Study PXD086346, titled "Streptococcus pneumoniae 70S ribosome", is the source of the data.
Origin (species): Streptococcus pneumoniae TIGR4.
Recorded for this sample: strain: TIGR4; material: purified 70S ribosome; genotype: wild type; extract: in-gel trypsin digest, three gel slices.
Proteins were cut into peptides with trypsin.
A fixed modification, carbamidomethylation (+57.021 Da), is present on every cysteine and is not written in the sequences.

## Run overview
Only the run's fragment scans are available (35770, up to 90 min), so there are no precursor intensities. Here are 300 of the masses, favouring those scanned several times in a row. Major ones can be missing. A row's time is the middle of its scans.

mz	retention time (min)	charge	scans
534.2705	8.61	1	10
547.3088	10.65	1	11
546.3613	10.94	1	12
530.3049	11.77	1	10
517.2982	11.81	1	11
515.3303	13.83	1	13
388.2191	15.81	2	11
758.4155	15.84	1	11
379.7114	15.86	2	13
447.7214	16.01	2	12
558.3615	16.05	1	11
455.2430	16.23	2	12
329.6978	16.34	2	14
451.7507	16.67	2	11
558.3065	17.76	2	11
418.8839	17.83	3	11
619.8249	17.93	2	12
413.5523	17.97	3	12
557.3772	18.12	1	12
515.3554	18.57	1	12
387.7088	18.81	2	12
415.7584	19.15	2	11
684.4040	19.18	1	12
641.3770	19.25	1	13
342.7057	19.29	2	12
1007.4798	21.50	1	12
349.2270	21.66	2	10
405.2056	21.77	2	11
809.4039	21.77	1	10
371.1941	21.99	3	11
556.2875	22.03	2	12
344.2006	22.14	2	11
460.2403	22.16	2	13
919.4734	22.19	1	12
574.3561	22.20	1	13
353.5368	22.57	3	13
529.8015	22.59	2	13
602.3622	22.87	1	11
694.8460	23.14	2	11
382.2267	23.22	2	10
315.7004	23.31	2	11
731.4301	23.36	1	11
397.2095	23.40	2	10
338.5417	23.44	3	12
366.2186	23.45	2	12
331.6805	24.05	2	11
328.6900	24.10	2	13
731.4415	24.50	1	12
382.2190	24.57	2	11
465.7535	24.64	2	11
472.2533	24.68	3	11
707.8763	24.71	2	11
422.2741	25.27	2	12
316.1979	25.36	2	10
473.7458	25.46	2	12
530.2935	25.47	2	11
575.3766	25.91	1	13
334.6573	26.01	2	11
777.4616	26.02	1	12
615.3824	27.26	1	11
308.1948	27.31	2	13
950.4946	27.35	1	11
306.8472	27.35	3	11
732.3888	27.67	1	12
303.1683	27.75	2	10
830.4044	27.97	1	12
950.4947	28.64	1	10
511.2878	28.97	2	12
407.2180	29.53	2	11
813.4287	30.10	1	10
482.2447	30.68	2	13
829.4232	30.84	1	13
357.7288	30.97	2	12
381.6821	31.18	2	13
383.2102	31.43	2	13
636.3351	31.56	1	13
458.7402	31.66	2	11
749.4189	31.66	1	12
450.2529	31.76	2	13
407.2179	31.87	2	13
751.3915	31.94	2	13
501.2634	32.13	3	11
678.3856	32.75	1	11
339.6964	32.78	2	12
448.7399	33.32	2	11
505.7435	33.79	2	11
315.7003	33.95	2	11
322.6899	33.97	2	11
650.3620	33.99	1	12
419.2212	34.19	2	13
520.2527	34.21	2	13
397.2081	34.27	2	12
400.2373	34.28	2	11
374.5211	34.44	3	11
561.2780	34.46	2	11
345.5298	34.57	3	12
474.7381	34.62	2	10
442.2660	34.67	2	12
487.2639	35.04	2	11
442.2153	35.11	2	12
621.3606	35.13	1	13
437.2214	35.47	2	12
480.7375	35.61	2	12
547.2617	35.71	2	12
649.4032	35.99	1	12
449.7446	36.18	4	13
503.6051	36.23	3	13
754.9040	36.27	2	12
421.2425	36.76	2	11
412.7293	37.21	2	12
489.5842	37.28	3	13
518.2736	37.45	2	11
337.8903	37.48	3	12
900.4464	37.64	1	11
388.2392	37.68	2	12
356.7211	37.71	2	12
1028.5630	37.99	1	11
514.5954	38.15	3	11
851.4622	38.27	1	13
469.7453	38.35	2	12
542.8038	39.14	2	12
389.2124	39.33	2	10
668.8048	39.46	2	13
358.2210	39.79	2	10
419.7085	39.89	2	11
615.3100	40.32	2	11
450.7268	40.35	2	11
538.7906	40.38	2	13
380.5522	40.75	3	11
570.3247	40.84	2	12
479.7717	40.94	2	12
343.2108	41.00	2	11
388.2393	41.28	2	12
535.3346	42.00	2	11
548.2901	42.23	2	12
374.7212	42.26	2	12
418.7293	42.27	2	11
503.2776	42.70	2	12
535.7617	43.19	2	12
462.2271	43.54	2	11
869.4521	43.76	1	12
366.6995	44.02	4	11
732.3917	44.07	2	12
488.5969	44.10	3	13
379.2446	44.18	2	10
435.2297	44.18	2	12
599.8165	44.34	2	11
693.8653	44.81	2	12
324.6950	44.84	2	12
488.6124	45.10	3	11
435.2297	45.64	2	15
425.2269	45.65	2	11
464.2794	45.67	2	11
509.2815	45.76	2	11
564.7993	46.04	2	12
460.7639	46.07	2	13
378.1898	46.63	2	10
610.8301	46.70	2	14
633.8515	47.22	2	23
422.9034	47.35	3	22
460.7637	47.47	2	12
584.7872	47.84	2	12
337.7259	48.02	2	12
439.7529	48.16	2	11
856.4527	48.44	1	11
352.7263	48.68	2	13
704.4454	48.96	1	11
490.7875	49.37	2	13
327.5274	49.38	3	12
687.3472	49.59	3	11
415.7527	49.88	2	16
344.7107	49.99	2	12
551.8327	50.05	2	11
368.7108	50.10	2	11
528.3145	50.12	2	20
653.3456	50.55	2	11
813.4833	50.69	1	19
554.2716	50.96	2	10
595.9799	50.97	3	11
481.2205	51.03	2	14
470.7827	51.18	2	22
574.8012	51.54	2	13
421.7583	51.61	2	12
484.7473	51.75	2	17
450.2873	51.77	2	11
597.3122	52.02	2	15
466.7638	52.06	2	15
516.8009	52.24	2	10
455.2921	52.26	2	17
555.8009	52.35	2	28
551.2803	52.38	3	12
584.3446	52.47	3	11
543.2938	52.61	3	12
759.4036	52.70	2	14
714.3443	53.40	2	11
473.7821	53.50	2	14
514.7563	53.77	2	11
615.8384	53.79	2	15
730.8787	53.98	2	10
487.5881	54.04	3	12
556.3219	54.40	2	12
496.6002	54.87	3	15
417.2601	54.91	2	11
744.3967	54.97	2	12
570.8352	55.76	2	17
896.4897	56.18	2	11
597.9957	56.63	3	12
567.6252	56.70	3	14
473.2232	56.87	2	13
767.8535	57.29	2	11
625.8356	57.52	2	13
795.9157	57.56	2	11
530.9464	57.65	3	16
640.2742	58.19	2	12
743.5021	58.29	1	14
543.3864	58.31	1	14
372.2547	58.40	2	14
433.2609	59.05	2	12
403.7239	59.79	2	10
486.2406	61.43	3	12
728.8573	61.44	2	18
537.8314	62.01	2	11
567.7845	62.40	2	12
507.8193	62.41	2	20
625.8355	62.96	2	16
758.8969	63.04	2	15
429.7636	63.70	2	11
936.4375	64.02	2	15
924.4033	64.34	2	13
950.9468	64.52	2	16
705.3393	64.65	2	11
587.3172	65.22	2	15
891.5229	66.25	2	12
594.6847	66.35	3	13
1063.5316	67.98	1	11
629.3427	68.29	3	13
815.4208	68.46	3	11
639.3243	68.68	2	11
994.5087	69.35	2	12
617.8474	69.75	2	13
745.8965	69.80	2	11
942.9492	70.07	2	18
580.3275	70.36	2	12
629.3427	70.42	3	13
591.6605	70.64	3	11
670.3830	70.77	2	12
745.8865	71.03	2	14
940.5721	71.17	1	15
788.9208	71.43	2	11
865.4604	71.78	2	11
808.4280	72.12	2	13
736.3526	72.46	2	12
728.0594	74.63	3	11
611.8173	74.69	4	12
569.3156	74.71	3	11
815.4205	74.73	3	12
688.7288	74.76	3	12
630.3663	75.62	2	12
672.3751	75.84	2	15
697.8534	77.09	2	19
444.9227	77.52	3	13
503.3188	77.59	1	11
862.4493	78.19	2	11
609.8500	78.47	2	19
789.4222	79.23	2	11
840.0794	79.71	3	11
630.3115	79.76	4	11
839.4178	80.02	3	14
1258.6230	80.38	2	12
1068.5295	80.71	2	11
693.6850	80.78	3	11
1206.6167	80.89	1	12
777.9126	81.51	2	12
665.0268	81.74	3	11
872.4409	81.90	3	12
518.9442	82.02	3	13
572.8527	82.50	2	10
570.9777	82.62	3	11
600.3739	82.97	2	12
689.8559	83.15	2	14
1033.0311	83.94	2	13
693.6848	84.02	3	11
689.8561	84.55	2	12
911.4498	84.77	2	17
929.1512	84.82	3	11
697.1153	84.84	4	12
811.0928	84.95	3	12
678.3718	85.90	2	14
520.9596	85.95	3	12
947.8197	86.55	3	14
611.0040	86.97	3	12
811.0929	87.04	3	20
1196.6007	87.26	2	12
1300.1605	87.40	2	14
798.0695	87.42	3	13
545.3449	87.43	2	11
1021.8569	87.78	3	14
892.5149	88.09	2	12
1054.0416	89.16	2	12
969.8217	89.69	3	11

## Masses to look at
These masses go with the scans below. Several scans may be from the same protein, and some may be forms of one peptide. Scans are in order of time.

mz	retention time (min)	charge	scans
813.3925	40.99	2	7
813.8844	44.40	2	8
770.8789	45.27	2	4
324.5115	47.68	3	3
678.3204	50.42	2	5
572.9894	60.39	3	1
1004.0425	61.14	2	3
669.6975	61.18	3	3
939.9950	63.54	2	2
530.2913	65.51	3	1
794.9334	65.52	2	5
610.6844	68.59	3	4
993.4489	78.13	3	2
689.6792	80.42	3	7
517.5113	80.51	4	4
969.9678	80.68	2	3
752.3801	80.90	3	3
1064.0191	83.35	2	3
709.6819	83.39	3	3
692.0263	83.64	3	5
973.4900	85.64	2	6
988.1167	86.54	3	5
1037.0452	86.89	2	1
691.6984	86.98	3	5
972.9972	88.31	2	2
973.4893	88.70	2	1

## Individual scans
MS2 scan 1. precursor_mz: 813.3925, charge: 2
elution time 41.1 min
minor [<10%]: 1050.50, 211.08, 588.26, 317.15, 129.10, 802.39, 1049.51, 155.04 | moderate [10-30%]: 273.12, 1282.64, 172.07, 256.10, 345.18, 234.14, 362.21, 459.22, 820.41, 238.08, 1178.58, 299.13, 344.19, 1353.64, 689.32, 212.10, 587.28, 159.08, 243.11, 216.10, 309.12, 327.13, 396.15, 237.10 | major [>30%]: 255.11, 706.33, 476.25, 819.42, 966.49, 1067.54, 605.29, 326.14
Peak annotations: y1-H2O 129.10, b2-NH3 155.04, GT internal 159.08, b2 172.07, SQ internal 216.10, y2 234.14, NQ internal 243.11, b3-H2O 255.11, b3-NH3 256.10, b3 273.12, SQT-H2O internal 299.13, SQT internal 317.15, b4-H2O 326.14, b4-NH3 327.13, y3-H2O 344.19, y3-NH3 345.18, y3 362.21, y4-NH3 459.22, y4 476.25, y5-H2O 587.28, y5-NH3 588.26, y5 605.29, y6-NH3 689.32, y6 706.33, y7-NH3 802.39, y7 819.42, y8 966.49, y9-NH3 1050.50, y9 1067.54, y10-NH3 1178.58, y11 1282.64
Match: NGTASQTFLTENQSK
Confidence: very high

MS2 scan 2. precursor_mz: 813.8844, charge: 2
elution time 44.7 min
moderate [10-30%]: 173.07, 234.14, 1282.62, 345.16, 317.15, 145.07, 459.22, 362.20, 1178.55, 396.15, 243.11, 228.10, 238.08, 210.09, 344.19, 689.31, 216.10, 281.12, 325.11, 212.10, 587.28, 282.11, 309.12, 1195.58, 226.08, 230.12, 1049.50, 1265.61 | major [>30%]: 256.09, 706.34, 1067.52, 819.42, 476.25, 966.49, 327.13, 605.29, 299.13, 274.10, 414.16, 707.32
Relative to scan 1, the neutral mass is about 0.98 Da heavier. Shared peaks include that scan's y3, y4, y5, y6, y7, y8, y9 and y11. Shifted by that mass: scan 1's b3 to 274.10.
Peak annotations: SQ internal 216.10, y2 234.14, NQ internal 243.11, b3-H2O 256.09, b3 274.10, SQT-H2O internal 299.13, SQT internal 317.15, b4-H2O 327.13, y3-H2O 344.19, y3 362.20, b5-H2O 414.16, y4-NH3 459.22, y4 476.25, y5-H2O 587.28, y5 605.29, y6-NH3 689.31, y6 706.34, y7 819.42, y8 966.49, y9 1067.52, y10-NH3 1178.55, y10 1195.58, y11-NH3 1265.61, y11 1282.62
Match: N[Deamidated]GTASQTFLTENQSK
Confidence: very high

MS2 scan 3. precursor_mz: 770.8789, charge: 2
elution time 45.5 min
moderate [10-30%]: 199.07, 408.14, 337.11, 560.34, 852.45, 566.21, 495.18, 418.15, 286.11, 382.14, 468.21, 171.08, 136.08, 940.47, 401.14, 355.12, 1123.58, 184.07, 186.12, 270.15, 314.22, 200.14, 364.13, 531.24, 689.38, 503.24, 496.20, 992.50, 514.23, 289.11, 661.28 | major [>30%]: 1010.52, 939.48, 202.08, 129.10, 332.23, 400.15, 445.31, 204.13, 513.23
Peak annotations: y1-H2O 129.10, imm. Y 136.08, SN-H2O internal 184.07, y2-H2O 186.12, b2-H2O 199.07, SN internal 202.08, y2 204.13, b3-H2O 286.11, SSN internal 289.11, y3-H2O 314.22, y3 332.23, b4-H2O 400.15, b4-NH3 401.14, YED internal 408.14, b4 418.15, y4 445.31, b5-H2O 513.23, b5 531.24, y5 560.34, y6 689.38, y7 852.45, y8 939.48, y9-H2O 992.50, y9 1010.52, y10 1123.58
Match: ESSNIASYEDLKGK
Confidence: very high

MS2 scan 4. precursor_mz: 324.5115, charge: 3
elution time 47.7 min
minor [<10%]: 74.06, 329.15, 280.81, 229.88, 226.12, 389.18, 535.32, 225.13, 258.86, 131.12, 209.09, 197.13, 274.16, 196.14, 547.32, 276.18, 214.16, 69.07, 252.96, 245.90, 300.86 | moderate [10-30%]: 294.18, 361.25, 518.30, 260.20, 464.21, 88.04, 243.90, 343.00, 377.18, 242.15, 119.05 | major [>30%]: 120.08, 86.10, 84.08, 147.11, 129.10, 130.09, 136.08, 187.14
Peak annotations: y1++ 74.06, imm. K-NH3 84.08, imm. L/I 86.10, a1 88.04, imm. F 120.08, y1-H2O 129.10, y1-NH3 130.09, imm. Y 136.08, y1 147.11, b2-H2O 226.12, y2 260.20, y5-H2O++ 274.16, y3 361.25, b3-H2O 389.18, b4 464.21, y5-H2O 547.32
Match: DKYGFTIK
Confidence: high

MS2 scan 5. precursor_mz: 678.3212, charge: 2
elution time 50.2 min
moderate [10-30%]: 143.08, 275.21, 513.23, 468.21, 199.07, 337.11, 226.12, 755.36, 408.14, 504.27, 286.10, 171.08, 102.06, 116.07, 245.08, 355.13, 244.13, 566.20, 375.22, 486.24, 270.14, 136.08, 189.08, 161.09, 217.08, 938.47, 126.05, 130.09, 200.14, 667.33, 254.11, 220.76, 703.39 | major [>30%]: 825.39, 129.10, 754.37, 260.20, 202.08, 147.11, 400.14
Relative to scan 3, the neutral mass is about 185.12 Da lighter. Moved by the same mass: scan 3's y3 to 147.11 (y1 here), y4 to 260.20 (y2 here), y5 to 375.22 (y3 here), y6 to 504.27 (y4 here), y7 to 667.33 (y5 here).
Peak annotations: a1 102.06, y1-H2O 129.10, y1-NH3 130.09, imm. Y 136.08, y1 147.11, a2 189.08, b2-H2O 199.07, SN internal 202.08, b2 217.08, ED internal 245.08, y2 260.20, b3-H2O 286.10, y3 375.22, b4-H2O 400.14, YED internal 408.14, y4 504.27, b5-H2O 513.23, y5 667.33, y6 754.37, y7 825.39, y8 938.47
Match: ESSNIASYEDLK
Confidence: very high

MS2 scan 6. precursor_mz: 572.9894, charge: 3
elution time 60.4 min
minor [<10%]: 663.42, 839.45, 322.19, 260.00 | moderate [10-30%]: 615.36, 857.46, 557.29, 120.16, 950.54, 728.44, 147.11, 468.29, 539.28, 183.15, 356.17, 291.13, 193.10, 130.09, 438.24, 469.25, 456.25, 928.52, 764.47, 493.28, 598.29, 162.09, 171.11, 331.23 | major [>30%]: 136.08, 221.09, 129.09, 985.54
Peak annotations: y1-NH3 130.09, y1 147.11, a2 171.11, b5 456.25, b6-H2O 539.28, y6 663.42, y7 764.47, y9 950.54
Match: TPISGTPIGETAFAVKK
Confidence: high

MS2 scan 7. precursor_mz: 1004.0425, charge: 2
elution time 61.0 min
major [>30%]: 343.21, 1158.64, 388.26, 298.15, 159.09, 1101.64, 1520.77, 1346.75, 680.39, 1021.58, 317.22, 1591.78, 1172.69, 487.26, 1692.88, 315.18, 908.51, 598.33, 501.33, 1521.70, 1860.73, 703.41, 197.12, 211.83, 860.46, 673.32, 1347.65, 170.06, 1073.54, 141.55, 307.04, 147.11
Peak annotations: y1 147.11, imm. W 159.09, b2-NH3 298.15, b2 315.18, y3 317.22, y4 388.26, b4 487.26, y5 501.33, y11 1101.64, y12 1172.69, y14 1346.75, y18 1692.88
Match: KWTASSSSAVPTTTTLAGLK
Confidence: moderate
Next best: WKTASSSSAVPTTTTLAGLK, very low
These differ by one swap of neighbours.
Likely co-fragmented peptide: GTDASQYQHLLDTVHPAR, 2+, precursor 1005.00. Ions: y3 343.21, y6 680.39, y9 1021.58, y10 1158.64

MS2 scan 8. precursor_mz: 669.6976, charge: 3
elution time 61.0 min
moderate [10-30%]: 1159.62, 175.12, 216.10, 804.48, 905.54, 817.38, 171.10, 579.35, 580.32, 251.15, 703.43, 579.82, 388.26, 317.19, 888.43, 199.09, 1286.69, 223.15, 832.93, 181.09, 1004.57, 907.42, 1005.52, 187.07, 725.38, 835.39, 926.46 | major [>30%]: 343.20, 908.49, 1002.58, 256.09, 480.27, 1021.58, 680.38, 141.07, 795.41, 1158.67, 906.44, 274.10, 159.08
Peak annotations: y4 388.26, y7 703.43, y8 804.48, b8-H2O 817.38, b8 835.39, b9-H2O 888.43, y9 905.54, b9 906.44, y10 1002.58, b10 1005.52
Match: KWTASSSSAVPTTTTLAGLK
Confidence: high
Likely co-fragmented peptide: GTDASQYQHLLDTVHPAR, 3+, precursor 670.33. Ions: b2 159.08, y1 175.12, b3 274.10, y4 480.27, y6 680.38, y7 795.41, y8 908.49, y9 1021.58, y11 1286.69

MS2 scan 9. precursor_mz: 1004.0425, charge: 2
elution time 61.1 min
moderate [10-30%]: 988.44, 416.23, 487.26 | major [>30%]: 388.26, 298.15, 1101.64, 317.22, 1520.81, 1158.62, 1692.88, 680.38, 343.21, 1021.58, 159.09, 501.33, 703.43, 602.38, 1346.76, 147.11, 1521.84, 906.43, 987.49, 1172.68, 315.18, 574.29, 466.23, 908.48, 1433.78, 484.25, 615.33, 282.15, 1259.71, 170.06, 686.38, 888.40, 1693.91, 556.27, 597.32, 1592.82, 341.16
Same neutral mass as scan 8, in a different charge state and at about the same time. The peaks in common include that scan's b9, y4 and y7.
Peak annotations: y1 147.11, imm. W 159.09, b2-NH3 298.15, b2 315.18, y3 317.22, y4 388.26, b3 416.23, b4 487.26, y5 501.33, y6 602.38, PTTTTL internal 615.33, y7 703.43, b9 906.43, b10-H2O 987.49, y11 1101.64, y12 1172.68, y13 1259.71, y14 1346.76, y15 1433.78, y16 1520.81, y18 1692.88
Match: KWTASSSSAVPTTTTLAGLK
Confidence: very high
Likely co-fragmented peptide: GTDASQYQHLLDTVHPAR, 2+, precursor 1005.00. Ions: y3 343.21, y6 680.38, y8 908.48, y9 1021.58, y10 1158.62

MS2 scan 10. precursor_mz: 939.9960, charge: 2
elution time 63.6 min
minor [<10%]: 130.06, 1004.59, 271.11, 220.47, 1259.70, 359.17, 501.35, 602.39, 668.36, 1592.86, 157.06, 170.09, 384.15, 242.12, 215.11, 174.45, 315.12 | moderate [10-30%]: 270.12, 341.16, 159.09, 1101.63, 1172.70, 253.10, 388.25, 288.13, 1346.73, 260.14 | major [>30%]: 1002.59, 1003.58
Against scan 9, the neutral mass is about 128.09 Da lighter. The peaks in common include that scan's y4, y5, y6, y12, y13 and y14. Shifted by that mass: scan 9's b3 to 288.13 (b2 here), b4 to 359.17 (b3 here).
Peak annotations: imm. W 159.09, a2 260.14, b2-H2O 270.12, b2 288.13, b3-H2O 341.16, b3 359.17, y4 388.25, y5 501.35, y6 602.39, y10 1002.59, y12 1172.70, y13 1259.70, y14 1346.73
Match: WTASSSSAVPTTTTLAGLK
Confidence: very high

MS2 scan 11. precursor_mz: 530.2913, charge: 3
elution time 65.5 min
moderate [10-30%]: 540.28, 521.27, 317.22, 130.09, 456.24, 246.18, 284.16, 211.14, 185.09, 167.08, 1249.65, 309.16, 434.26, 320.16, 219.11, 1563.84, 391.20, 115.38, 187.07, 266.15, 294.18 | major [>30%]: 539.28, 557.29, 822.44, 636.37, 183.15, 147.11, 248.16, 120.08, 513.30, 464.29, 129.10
Against scan 6, the neutral mass is about 128.09 Da lighter. Recurring here: scan 6's b5 and y1. Shifted by that mass: that scan's y7 to 636.37 (y6 here), y9 to 822.44 (y8 here).
Peak annotations: imm. F 120.08, y1-H2O 129.10, y1-NH3 130.09, y1 147.11, PI-CO internal 183.15, GE internal 187.07, PI internal 211.14, AF internal 219.11, y2 246.18, b3-H2O 294.18, y3 317.22, TAF internal 320.16, TAFA internal 391.20, b5 456.24, y4 464.29, b6-H2O 539.28, b6 557.29, y6 636.37, y8 822.44
Match: TPISGTPIGETAFAVK
Confidence: very high

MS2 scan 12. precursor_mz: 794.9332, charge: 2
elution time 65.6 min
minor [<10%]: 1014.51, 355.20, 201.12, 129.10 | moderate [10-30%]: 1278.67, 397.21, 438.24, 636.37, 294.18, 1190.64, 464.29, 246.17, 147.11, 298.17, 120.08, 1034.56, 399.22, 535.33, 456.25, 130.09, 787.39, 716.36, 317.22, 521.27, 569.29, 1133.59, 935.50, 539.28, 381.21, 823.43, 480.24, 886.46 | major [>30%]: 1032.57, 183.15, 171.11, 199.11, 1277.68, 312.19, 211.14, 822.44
Same neutral mass as scan 11, at another charge and at about the same time. Shared peaks include scan 11's b5, y1, y3, y4, y6 and y8.
Peak annotations: imm. F 120.08, y1-H2O 129.10, y1-NH3 130.09, y1 147.11, a2 171.11, b2 199.11, IS internal 201.12, b3-H2O 294.18, PIS internal 298.17, b3 312.19, y3 317.22, b4-H2O 381.21, PIGE internal 397.21, b4 399.22, b5-H2O 438.24, b5 456.25, y4 464.29, y5 535.33, b6-H2O 539.28, PIGETA internal 569.29, y6 636.37, y8 822.44, y9 935.50, y10 1032.57, y12 1190.64, y13 1277.68
Match: TPISGTPIGETAFAVK
Confidence: very high

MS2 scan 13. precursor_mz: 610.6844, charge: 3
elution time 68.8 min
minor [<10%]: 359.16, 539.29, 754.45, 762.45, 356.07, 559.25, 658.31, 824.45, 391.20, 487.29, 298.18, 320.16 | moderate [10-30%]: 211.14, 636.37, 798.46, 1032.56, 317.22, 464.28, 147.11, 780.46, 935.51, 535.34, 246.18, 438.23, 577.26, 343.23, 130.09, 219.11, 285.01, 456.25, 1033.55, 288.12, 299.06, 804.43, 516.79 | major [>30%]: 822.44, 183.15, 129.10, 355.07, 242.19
Against scan 11, this peptide measures about 241.18 Da heavier. Recurring here: scan 11's y1, y2, y3, y4, y6 and y8. Shifted by that mass: scan 11's b6 to 798.46 (b8 here).
Peak annotations: y1-H2O 129.10, y1-NH3 130.09, y1 147.11, PI-CO internal 183.15, PI internal 211.14, AF internal 219.11, b2 242.19, y2 246.18, GET internal 288.12, PIS internal 298.18, y3 317.22, TAF internal 320.16, b3 343.23, GETA internal 359.16, y4 464.28, y10++ 516.79, y6 636.37, b8-H2O 780.46, b8 798.46, y8-H2O 804.43, y8 822.44, y9 935.51, y10 1032.56
Match: LKTPISGTPIGETAFAVK
Confidence: very high

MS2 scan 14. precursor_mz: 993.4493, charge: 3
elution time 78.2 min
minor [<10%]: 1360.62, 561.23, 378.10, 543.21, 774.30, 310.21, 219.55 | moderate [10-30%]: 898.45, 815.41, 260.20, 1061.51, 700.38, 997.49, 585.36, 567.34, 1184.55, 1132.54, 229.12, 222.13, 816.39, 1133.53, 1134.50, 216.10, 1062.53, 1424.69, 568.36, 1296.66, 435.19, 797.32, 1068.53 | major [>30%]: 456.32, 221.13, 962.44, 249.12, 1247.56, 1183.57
Peak annotations: NT internal 216.10, a2 221.13, b2 249.12, y2 260.20, b4 435.19, y4 456.32, b6-H2O 561.23, y5-H2O 567.34, y5 585.36, y6 700.38, b8 797.32, y7 815.41, y8-CH4SO 898.45, y8 962.44, y9 1061.51, y10 1132.54, y11-CH4SO 1183.57, y11 1247.56, y12-CH4SO 1296.66
Match: TFADGSSMYDSLNTGAIDAVM[Oxidation]DDEPVLK
Confidence: high

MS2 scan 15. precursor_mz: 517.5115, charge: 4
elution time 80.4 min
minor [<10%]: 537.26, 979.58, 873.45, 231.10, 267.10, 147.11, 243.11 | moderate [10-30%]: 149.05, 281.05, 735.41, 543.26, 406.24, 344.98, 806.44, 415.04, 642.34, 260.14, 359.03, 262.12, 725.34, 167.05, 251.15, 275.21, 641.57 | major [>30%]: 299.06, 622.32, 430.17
Peak annotations: y1 147.11, y2 275.21, y3 406.24, b3 430.17, b4 543.26, y5 622.32, b6-H2O 725.34, y6 735.41, y7 806.44
Match: YEHLVTEFNQALSEMKK
Confidence: high

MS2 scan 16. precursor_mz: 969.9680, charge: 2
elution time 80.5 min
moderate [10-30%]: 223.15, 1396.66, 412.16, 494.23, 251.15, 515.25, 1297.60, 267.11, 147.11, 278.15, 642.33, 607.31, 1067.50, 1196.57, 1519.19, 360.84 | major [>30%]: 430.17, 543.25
Against scan 15, this peptide measures about 128.10 Da lighter. Shared peaks include that scan's b3, b4 and y1. Shifted by that mass: that scan's y3 to 278.15 (y2 here), y5 to 494.23 (y4 here), y6 to 607.31 (y5 here).
Peak annotations: y1 147.11, HL-CO internal 223.15, HL internal 251.15, EH internal 267.11, y2 278.15, b3-H2O 412.16, b3 430.17, y4 494.23, b4 543.25, y5 607.31, b5 642.33, y9 1067.50, y10 1196.57, y11 1297.60, y12 1396.66
Match: YEHLVTEFNQALSEMK
Confidence: high

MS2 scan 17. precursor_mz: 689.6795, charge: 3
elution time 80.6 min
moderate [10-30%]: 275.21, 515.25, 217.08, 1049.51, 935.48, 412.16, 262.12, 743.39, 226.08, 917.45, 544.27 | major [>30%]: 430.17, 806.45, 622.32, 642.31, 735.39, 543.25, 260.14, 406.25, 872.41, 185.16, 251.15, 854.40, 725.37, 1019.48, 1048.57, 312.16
Same neutral mass as scan 15, in a different charge state and at about the same time. Recurring here: that scan's b3, b4, y2, y3, y5, y6 and y7.
Peak annotations: SE internal 217.08, HL internal 251.15, MK internal 260.14, FN internal 262.12, y2 275.21, y3 406.25, b3-H2O 412.16, b3 430.17, b4 543.25, y5 622.32, b5 642.31, b6-H2O 725.37, y6 735.39, y7 806.45, b7-H2O 854.40, b7 872.41, b8 1019.48
Match: YEHLVTEFNQALSEMKK
Confidence: high
Next best: YEHLVTEFNQALAEM[Oxidation]KK, very low
The evidence is split between these peptides.

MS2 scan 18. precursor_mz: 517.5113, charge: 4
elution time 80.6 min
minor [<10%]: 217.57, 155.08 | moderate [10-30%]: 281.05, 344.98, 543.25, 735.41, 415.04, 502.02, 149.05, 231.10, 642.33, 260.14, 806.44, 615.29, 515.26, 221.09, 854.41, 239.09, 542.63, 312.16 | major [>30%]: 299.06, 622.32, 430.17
The same neutral mass as scan 17, in a different charge state and at about the same time. Recurring here: scan 17's b3, b4, b5, y5, y6 and y7.
Peak annotations: b3 430.17, a4 515.26, b4 543.25, y5 622.32, b5 642.33, y6 735.41, y7 806.44, b7-H2O 854.41
Match: YEHLVTEFNQALSEMKK
Confidence: moderate
Next best: YEHLVTEFNQALAEM[Oxidation]KK, very low
The evidence is split between these peptides.

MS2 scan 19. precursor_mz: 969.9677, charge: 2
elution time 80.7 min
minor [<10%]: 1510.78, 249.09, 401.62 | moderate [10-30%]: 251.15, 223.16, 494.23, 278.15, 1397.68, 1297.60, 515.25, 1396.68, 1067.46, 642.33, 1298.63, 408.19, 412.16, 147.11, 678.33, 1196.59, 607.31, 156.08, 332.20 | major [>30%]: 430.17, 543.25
Same precursor as scan 16 and at about the same time. Shared peaks include scan 16's b4, b5, y1, y2, y4, y5, y11 and y12.
Peak annotations: y1 147.11, HL-CO internal 223.16, HL internal 251.15, y2 278.15, b3-H2O 412.16, b3 430.17, y4 494.23, b4 543.25, y5 607.31, b5 642.33, y11 1297.60, y12 1396.68, y12 M+1 1397.68
Match: YEHLVTEFNQALSEMK
Confidence: high

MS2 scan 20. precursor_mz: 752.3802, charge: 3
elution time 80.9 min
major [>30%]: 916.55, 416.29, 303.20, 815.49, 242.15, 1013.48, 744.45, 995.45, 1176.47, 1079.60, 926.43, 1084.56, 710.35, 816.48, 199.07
Peak annotations: y3 303.20, y4 416.29, b6 710.35, y7 744.45, y8 815.49, y9 916.55, b8 926.43, b9-H2O 995.45, b9 1013.48, y10 1079.60
Match: KATFDFSESYYTANTILGVK
Confidence: high

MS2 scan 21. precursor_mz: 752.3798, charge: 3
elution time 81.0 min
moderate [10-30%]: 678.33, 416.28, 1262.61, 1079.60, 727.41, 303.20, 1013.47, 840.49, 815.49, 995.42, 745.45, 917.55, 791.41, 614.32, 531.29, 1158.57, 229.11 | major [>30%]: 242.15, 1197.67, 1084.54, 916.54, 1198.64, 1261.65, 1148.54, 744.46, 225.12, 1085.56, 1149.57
The same precursor as scan 20 and at about the same time. The peaks in common include that scan's b9, y3, y4, y7, y8, y9 and y10.
Peak annotations: y3 303.20, y4 416.28, y7 744.46, y8 815.49, y9 916.54, b9 1013.47, y10 1079.60
Match: KATFDFSESYYTANTILGVK
Confidence: high

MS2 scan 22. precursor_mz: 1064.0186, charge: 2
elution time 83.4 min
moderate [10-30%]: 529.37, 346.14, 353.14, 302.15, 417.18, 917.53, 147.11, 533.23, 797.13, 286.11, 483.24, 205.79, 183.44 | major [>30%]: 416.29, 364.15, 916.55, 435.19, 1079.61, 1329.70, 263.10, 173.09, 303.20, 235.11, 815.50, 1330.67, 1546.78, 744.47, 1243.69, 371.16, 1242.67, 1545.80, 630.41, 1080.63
Against scan 21, this peptide measures about 128.09 Da lighter. Recurring here: that scan's y3, y4, y7, y8, y9 and y10.
Peak annotations: y1 147.11, b2 173.09, FS internal 235.11, FD internal 263.10, b3-H2O 302.15, y3 303.20, TFD internal 364.15, y4 416.29, b4-H2O 417.18, b4 435.19, y5 529.37, y6 630.41, y7 744.47, y8 815.50, y9 916.55, y10 1079.61, y11 1242.67, y12 1329.70, y14 1545.80
Match: ATFDFSESYYTANTILGVK
Confidence: very high

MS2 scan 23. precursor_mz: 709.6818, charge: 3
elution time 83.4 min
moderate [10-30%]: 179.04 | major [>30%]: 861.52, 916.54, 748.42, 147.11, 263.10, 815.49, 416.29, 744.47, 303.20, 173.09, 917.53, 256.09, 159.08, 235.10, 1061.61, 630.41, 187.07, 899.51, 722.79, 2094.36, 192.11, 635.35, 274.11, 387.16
The same neutral mass as scan 22, in a different charge state and at about the same time. The peaks in common include scan 22's b2, y1, y3, y4, y6, y7, y8 and y9.
Peak annotations: y1 147.11, b2 173.09, FS internal 235.10, FD internal 263.10, y3 303.20, y4 416.29, y6 630.41, y7 744.47, y8 815.49, y9-NH3 899.51, y9 916.54, y10-H2O 1061.61
Match: ATFDFSESYYTANTILGVK
Confidence: high

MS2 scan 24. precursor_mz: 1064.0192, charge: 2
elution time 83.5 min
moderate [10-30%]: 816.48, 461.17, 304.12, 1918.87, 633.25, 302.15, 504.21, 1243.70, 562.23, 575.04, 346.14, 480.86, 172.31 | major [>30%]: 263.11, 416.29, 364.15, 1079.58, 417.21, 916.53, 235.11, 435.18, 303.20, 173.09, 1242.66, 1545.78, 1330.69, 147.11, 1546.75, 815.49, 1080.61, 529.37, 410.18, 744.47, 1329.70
The same neutral mass as scan 23, in a different charge state and at about the same time. The peaks in common include scan 23's b2, y1, y3, y4, y7, y8 and y9.
Peak annotations: y1 147.11, b2 173.09, FS internal 235.11, b3-H2O 302.15, y3 303.20, TFD-H2O internal 346.14, TFD internal 364.15, y4 416.29, b4 435.18, y5 529.37, y7 744.47, y8 815.49, y9 916.53, y11 1242.66, y12 1329.70, y14 1545.78
Match: ATFDFSESYYTANTILGVK
Confidence: very high

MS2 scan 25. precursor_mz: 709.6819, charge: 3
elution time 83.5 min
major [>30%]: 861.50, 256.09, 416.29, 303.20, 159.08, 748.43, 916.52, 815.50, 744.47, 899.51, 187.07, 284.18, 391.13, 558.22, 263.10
Same neutral mass as scan 24, in a different charge state and at about the same time. Recurring here: that scan's y3, y4, y7 and y8.
Peak annotations: y3 303.20, y4 416.29, y7 744.47, y8 815.50, y9-NH3 899.51
Match: ATFDFSESYYTANTILGVK
Confidence: low

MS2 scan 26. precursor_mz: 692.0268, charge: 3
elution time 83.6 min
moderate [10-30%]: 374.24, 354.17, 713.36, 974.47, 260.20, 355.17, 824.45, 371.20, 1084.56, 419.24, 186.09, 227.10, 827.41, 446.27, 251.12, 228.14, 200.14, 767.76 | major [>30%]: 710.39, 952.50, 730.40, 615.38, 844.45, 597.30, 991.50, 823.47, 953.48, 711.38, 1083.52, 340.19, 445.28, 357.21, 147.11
Peak annotations: y1 147.11, AN internal 186.09, NL-CO internal 200.14, PE internal 227.10, NL internal 228.14, y2 260.20, PEL internal 340.19, b4-NH3 354.17, y3-NH3 357.21, b4 371.20, y3 374.24, y4 445.28, b6 597.30, y6 615.38, b7 710.39, y7 730.40, b8 823.47, y8-NH3 827.41, y8 844.45, b9 952.50, y9 991.50
Match: KGANPELIEMFNN[Deamidated]GLANLK
Confidence: very high

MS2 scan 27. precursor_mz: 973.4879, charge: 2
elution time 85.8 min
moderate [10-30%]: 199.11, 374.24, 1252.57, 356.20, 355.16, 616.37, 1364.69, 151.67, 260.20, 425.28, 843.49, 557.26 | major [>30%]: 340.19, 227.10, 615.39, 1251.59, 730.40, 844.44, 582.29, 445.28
Against scan 26, the neutral mass is about 128.10 Da lighter. Shared peaks include that scan's y2, y3, y4, y6, y7 and y8. Shifted by that mass: scan 26's b7 to 582.29 (b6 here).
Peak annotations: PE internal 227.10, y2 260.20, PEL internal 340.19, GLAN internal 356.20, y3 374.24, y4 445.28, b6 582.29, y6 615.39, y7 730.40, y8 844.44, y11 1251.59, y12 1364.69
Match: GANPELIEMFNN[Deamidated]GLANLK
Confidence: moderate

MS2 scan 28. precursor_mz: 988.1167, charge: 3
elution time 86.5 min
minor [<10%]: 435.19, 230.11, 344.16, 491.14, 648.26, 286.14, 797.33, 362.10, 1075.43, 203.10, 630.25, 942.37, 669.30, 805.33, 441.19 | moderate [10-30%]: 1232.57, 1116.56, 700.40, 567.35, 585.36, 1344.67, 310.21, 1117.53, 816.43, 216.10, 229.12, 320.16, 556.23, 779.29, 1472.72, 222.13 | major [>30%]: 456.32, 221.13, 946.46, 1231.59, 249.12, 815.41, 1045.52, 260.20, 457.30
Against scan 14, the neutral mass is about 16.00 Da lighter. Shared peaks include scan 14's b2, b4, b8, y2, y4, y5 and y7. Shifted by that mass: that scan's y8 to 946.46, y9 to 1045.52, y10 to 1116.56.
Peak annotations: NT internal 216.10, a2 221.13, ID internal 229.12, TGA internal 230.11, b2 249.12, y2 260.20, DAV internal 286.14, PVL internal 310.21, b3 320.16, NTGA internal 344.16, MDD internal 362.10, b4 435.19, y4 456.32, MDDE internal 491.14, y5-H2O 567.35, y5 585.36, b7-H2O 648.26, y6 700.40, b8-H2O 779.29, b8 797.33, y7 815.41, b9-H2O 942.37, y8 946.46, y9 1045.52, y10 1116.56, y11 1231.59, y12 1344.67, y14 1472.72
Match: TFADGSSMYDSLNTGAIDAVMDDEPVLK
Confidence: very high

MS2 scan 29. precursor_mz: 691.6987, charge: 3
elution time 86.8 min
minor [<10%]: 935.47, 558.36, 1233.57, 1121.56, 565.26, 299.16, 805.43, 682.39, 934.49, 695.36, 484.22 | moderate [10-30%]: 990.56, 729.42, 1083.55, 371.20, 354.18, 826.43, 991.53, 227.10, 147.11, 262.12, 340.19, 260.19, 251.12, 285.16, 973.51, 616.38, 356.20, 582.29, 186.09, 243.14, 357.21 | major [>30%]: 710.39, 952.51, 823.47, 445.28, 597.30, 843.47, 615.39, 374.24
Compared with scan 26, this peptide measures about 0.98 Da lighter. The peaks in common include that scan's b7, b8, b9, y1, y2, y3, y4 and y6. Moved by the same mass: scan 26's y7 to 729.42, y8 to 843.47.
Peak annotations: y1 147.11, AN internal 186.09, PE internal 227.10, EL internal 243.14, y2 260.19, FN internal 262.12, PEL internal 340.19, b4-NH3 354.18, y3-NH3 357.21, b4 371.20, y3 374.24, y4 445.28, y5 558.36, b6 597.30, y6 615.39, a7 682.39, b7 710.39, y7 729.42, b8 823.47, y8-NH3 826.43, y8 843.47, b9-H2O 934.49, b9-NH3 935.47, b9 952.51, y9-NH3 973.51, b10 1083.55, y10 1121.56, y11-NH3 1233.57
Match: KGANPELIEMFNNGLANLK
Confidence: very high

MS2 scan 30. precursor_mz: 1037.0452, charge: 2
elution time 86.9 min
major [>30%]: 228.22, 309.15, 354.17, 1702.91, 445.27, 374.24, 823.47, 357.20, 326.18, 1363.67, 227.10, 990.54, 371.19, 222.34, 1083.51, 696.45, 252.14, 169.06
Same neutral mass as scan 29, in a different charge state and at about the same time. The peaks in common include that scan's b8, y3 and y4.
Peak annotations: b4-NH3 354.17, y3 374.24, y4 445.27, b8 823.47, y9 990.54, y15 1702.91
Match: KGANPELIEMFNNGLANLK
Confidence: high

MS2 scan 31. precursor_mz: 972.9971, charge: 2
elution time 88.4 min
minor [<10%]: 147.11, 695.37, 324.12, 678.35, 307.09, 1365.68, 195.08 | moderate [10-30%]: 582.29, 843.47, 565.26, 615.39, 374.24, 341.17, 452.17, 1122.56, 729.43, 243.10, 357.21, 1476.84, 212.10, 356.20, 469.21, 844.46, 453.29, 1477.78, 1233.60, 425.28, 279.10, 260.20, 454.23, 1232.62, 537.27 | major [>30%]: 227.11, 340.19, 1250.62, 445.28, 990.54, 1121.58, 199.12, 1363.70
Against scan 29, the neutral mass is about 128.09 Da lighter. Recurring here: scan 29's y1, y2, y3, y4, y6, y7, y8 and y10. Moved by the same mass: that scan's b6 to 469.21 (b5 here), b7 to 582.29 (b6 here), b8 to 695.37 (b7 here).
Peak annotations: y1 147.11, NP internal 212.10, y2 260.20, PEL internal 340.19, NGLA internal 356.20, y3-NH3 357.21, y3 374.24, y4 445.28, b5-NH3 452.17, NPEL internal 454.23, b5 469.21, b6-NH3 565.26, b6 582.29, y6 615.39, b7-NH3 678.35, b7 695.37, y7 729.43, y8 843.47, y9 990.54, y10 1121.58, y11-H2O 1232.62, y11-NH3 1233.60, y11 1250.62, y12 1363.70
Match: GANPELIEMFNNGLANLK
Confidence: very high

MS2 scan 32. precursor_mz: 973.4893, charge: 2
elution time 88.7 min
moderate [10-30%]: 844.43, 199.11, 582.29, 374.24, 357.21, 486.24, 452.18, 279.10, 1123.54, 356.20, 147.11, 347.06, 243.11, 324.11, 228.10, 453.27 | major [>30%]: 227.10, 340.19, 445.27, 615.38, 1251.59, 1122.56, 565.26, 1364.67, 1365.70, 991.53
Against scan 31, the neutral mass is about 0.98 Da heavier. Shared peaks include that scan's b6, y1, y3, y4 and y6. Shifted by that mass: that scan's y9 to 991.53, y10 to 1122.56, y11 to 1251.59, y12 to 1364.67.
Peak annotations: y1 147.11, PE-CO internal 199.11, PE internal 227.10, b3 243.11, PEL internal 340.19, y3-NH3 357.21, y3 374.24, y4 445.27, b5-NH3 452.18, b6-NH3 565.26, b6 582.29, y6 615.38, y9 991.53, y10 1122.56, y11 1251.59, y12 1364.67
Match: GANPELIEMFNN[Deamidated]GLANLK
Confidence: high

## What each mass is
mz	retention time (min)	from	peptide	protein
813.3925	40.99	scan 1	NGTASQTFLTENQSK	Amino acid ABC transporter, amino acid-binding protein/permease protein (A0A0H2UQ91)
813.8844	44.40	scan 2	N[Deamidated]GTASQTFLTENQSK	Amino acid ABC transporter, amino acid-binding protein/permease protein (A0A0H2UQ91)
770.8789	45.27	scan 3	ESSNIASYEDLKGK	Amino acid ABC transporter, amino acid-binding protein/permease protein (A0A0H2UQ91)
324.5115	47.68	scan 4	DKYGFTIK	Amino acid ABC transporter, amino acid-binding protein/permease protein (A0A0H2UQ91)
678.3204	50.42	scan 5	ESSNIASYEDLK	Amino acid ABC transporter, amino acid-binding protein/permease protein (A0A0H2UQ91)
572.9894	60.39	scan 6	TPISGTPIGETAFAVKK	Amino acid ABC transporter, amino acid-binding protein/permease protein (A0A0H2UQ91)
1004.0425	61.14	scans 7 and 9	KWTASSSSAVPTTTTLAGLK	Amino acid ABC transporter, amino acid-binding protein/permease protein (A0A0H2UQ91)
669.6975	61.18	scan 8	KWTASSSSAVPTTTTLAGLK	Amino acid ABC transporter, amino acid-binding protein/permease protein (A0A0H2UQ91)
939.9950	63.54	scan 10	WTASSSSAVPTTTTLAGLK	Amino acid ABC transporter, amino acid-binding protein/permease protein (A0A0H2UQ91)
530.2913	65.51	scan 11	TPISGTPIGETAFAVK	Amino acid ABC transporter, amino acid-binding protein/permease protein (A0A0H2UQ91)
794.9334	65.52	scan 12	TPISGTPIGETAFAVK	Amino acid ABC transporter, amino acid-binding protein/permease protein (A0A0H2UQ91)
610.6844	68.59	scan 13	LKTPISGTPIGETAFAVK	Amino acid ABC transporter, amino acid-binding protein/permease protein (A0A0H2UQ91)
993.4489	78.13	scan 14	TFADGSSMYDSLNTGAIDAVM[Oxidation]DDEPVLK	Amino acid ABC transporter, amino acid-binding protein/permease protein (A0A0H2UQ91)
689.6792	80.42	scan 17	YEHLVTEFNQALSEMKK	Amino acid ABC transporter, amino acid-binding protein/permease protein (A0A0H2UQ91)
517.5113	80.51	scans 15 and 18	YEHLVTEFNQALSEMKK	Amino acid ABC transporter, amino acid-binding protein/permease protein (A0A0H2UQ91)
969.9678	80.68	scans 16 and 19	YEHLVTEFNQALSEMK	Amino acid ABC transporter, amino acid-binding protein/permease protein (A0A0H2UQ91)
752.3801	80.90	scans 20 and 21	KATFDFSESYYTANTILGVK	Amino acid ABC transporter, amino acid-binding protein/permease protein (A0A0H2UQ91)
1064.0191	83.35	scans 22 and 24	ATFDFSESYYTANTILGVK	Amino acid ABC transporter, amino acid-binding protein/permease protein (A0A0H2UQ91)
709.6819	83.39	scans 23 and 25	ATFDFSESYYTANTILGVK	Amino acid ABC transporter, amino acid-binding protein/permease protein (A0A0H2UQ91)
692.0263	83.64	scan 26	KGANPELIEMFNN[Deamidated]GLANLK	Amino acid ABC transporter, amino acid-binding protein/permease protein (A0A0H2UQ91)
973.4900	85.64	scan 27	GANPELIEMFNN[Deamidated]GLANLK (uncertain)	Amino acid ABC transporter, amino acid-binding protein/permease protein (A0A0H2UQ91), if the peptide is right
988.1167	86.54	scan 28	TFADGSSMYDSLNTGAIDAVMDDEPVLK	Amino acid ABC transporter, amino acid-binding protein/permease protein (A0A0H2UQ91)
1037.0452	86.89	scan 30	KGANPELIEMFNNGLANLK	Amino acid ABC transporter, amino acid-binding protein/permease protein (A0A0H2UQ91)
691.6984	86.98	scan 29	KGANPELIEMFNNGLANLK	Amino acid ABC transporter, amino acid-binding protein/permease protein (A0A0H2UQ91)
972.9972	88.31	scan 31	GANPELIEMFNNGLANLK	Amino acid ABC transporter, amino acid-binding protein/permease protein (A0A0H2UQ91)
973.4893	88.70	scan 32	GANPELIEMFNN[Deamidated]GLANLK	Amino acid ABC transporter, amino acid-binding protein/permease protein (A0A0H2UQ91)

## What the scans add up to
- Scans 1, 2, 3, 4, 5, 6, 8, 9, 10, 11, 12, 13, 14, 15, 16, 17, 19, 20, 21, 22, 23, 24, 26, 28, 29, 30, 31 and 32: 16 peptides of Amino acid ABC transporter, amino acid-binding protein/permease protein (SP_1241, A0A0H2UQ91). These scans cover residues 150-157, 216-232, 242-261, 341-374, 380-394, 401-428 and 437-473 of its 721 residues. Scans 7, 18, 25 and 27 may belong here too.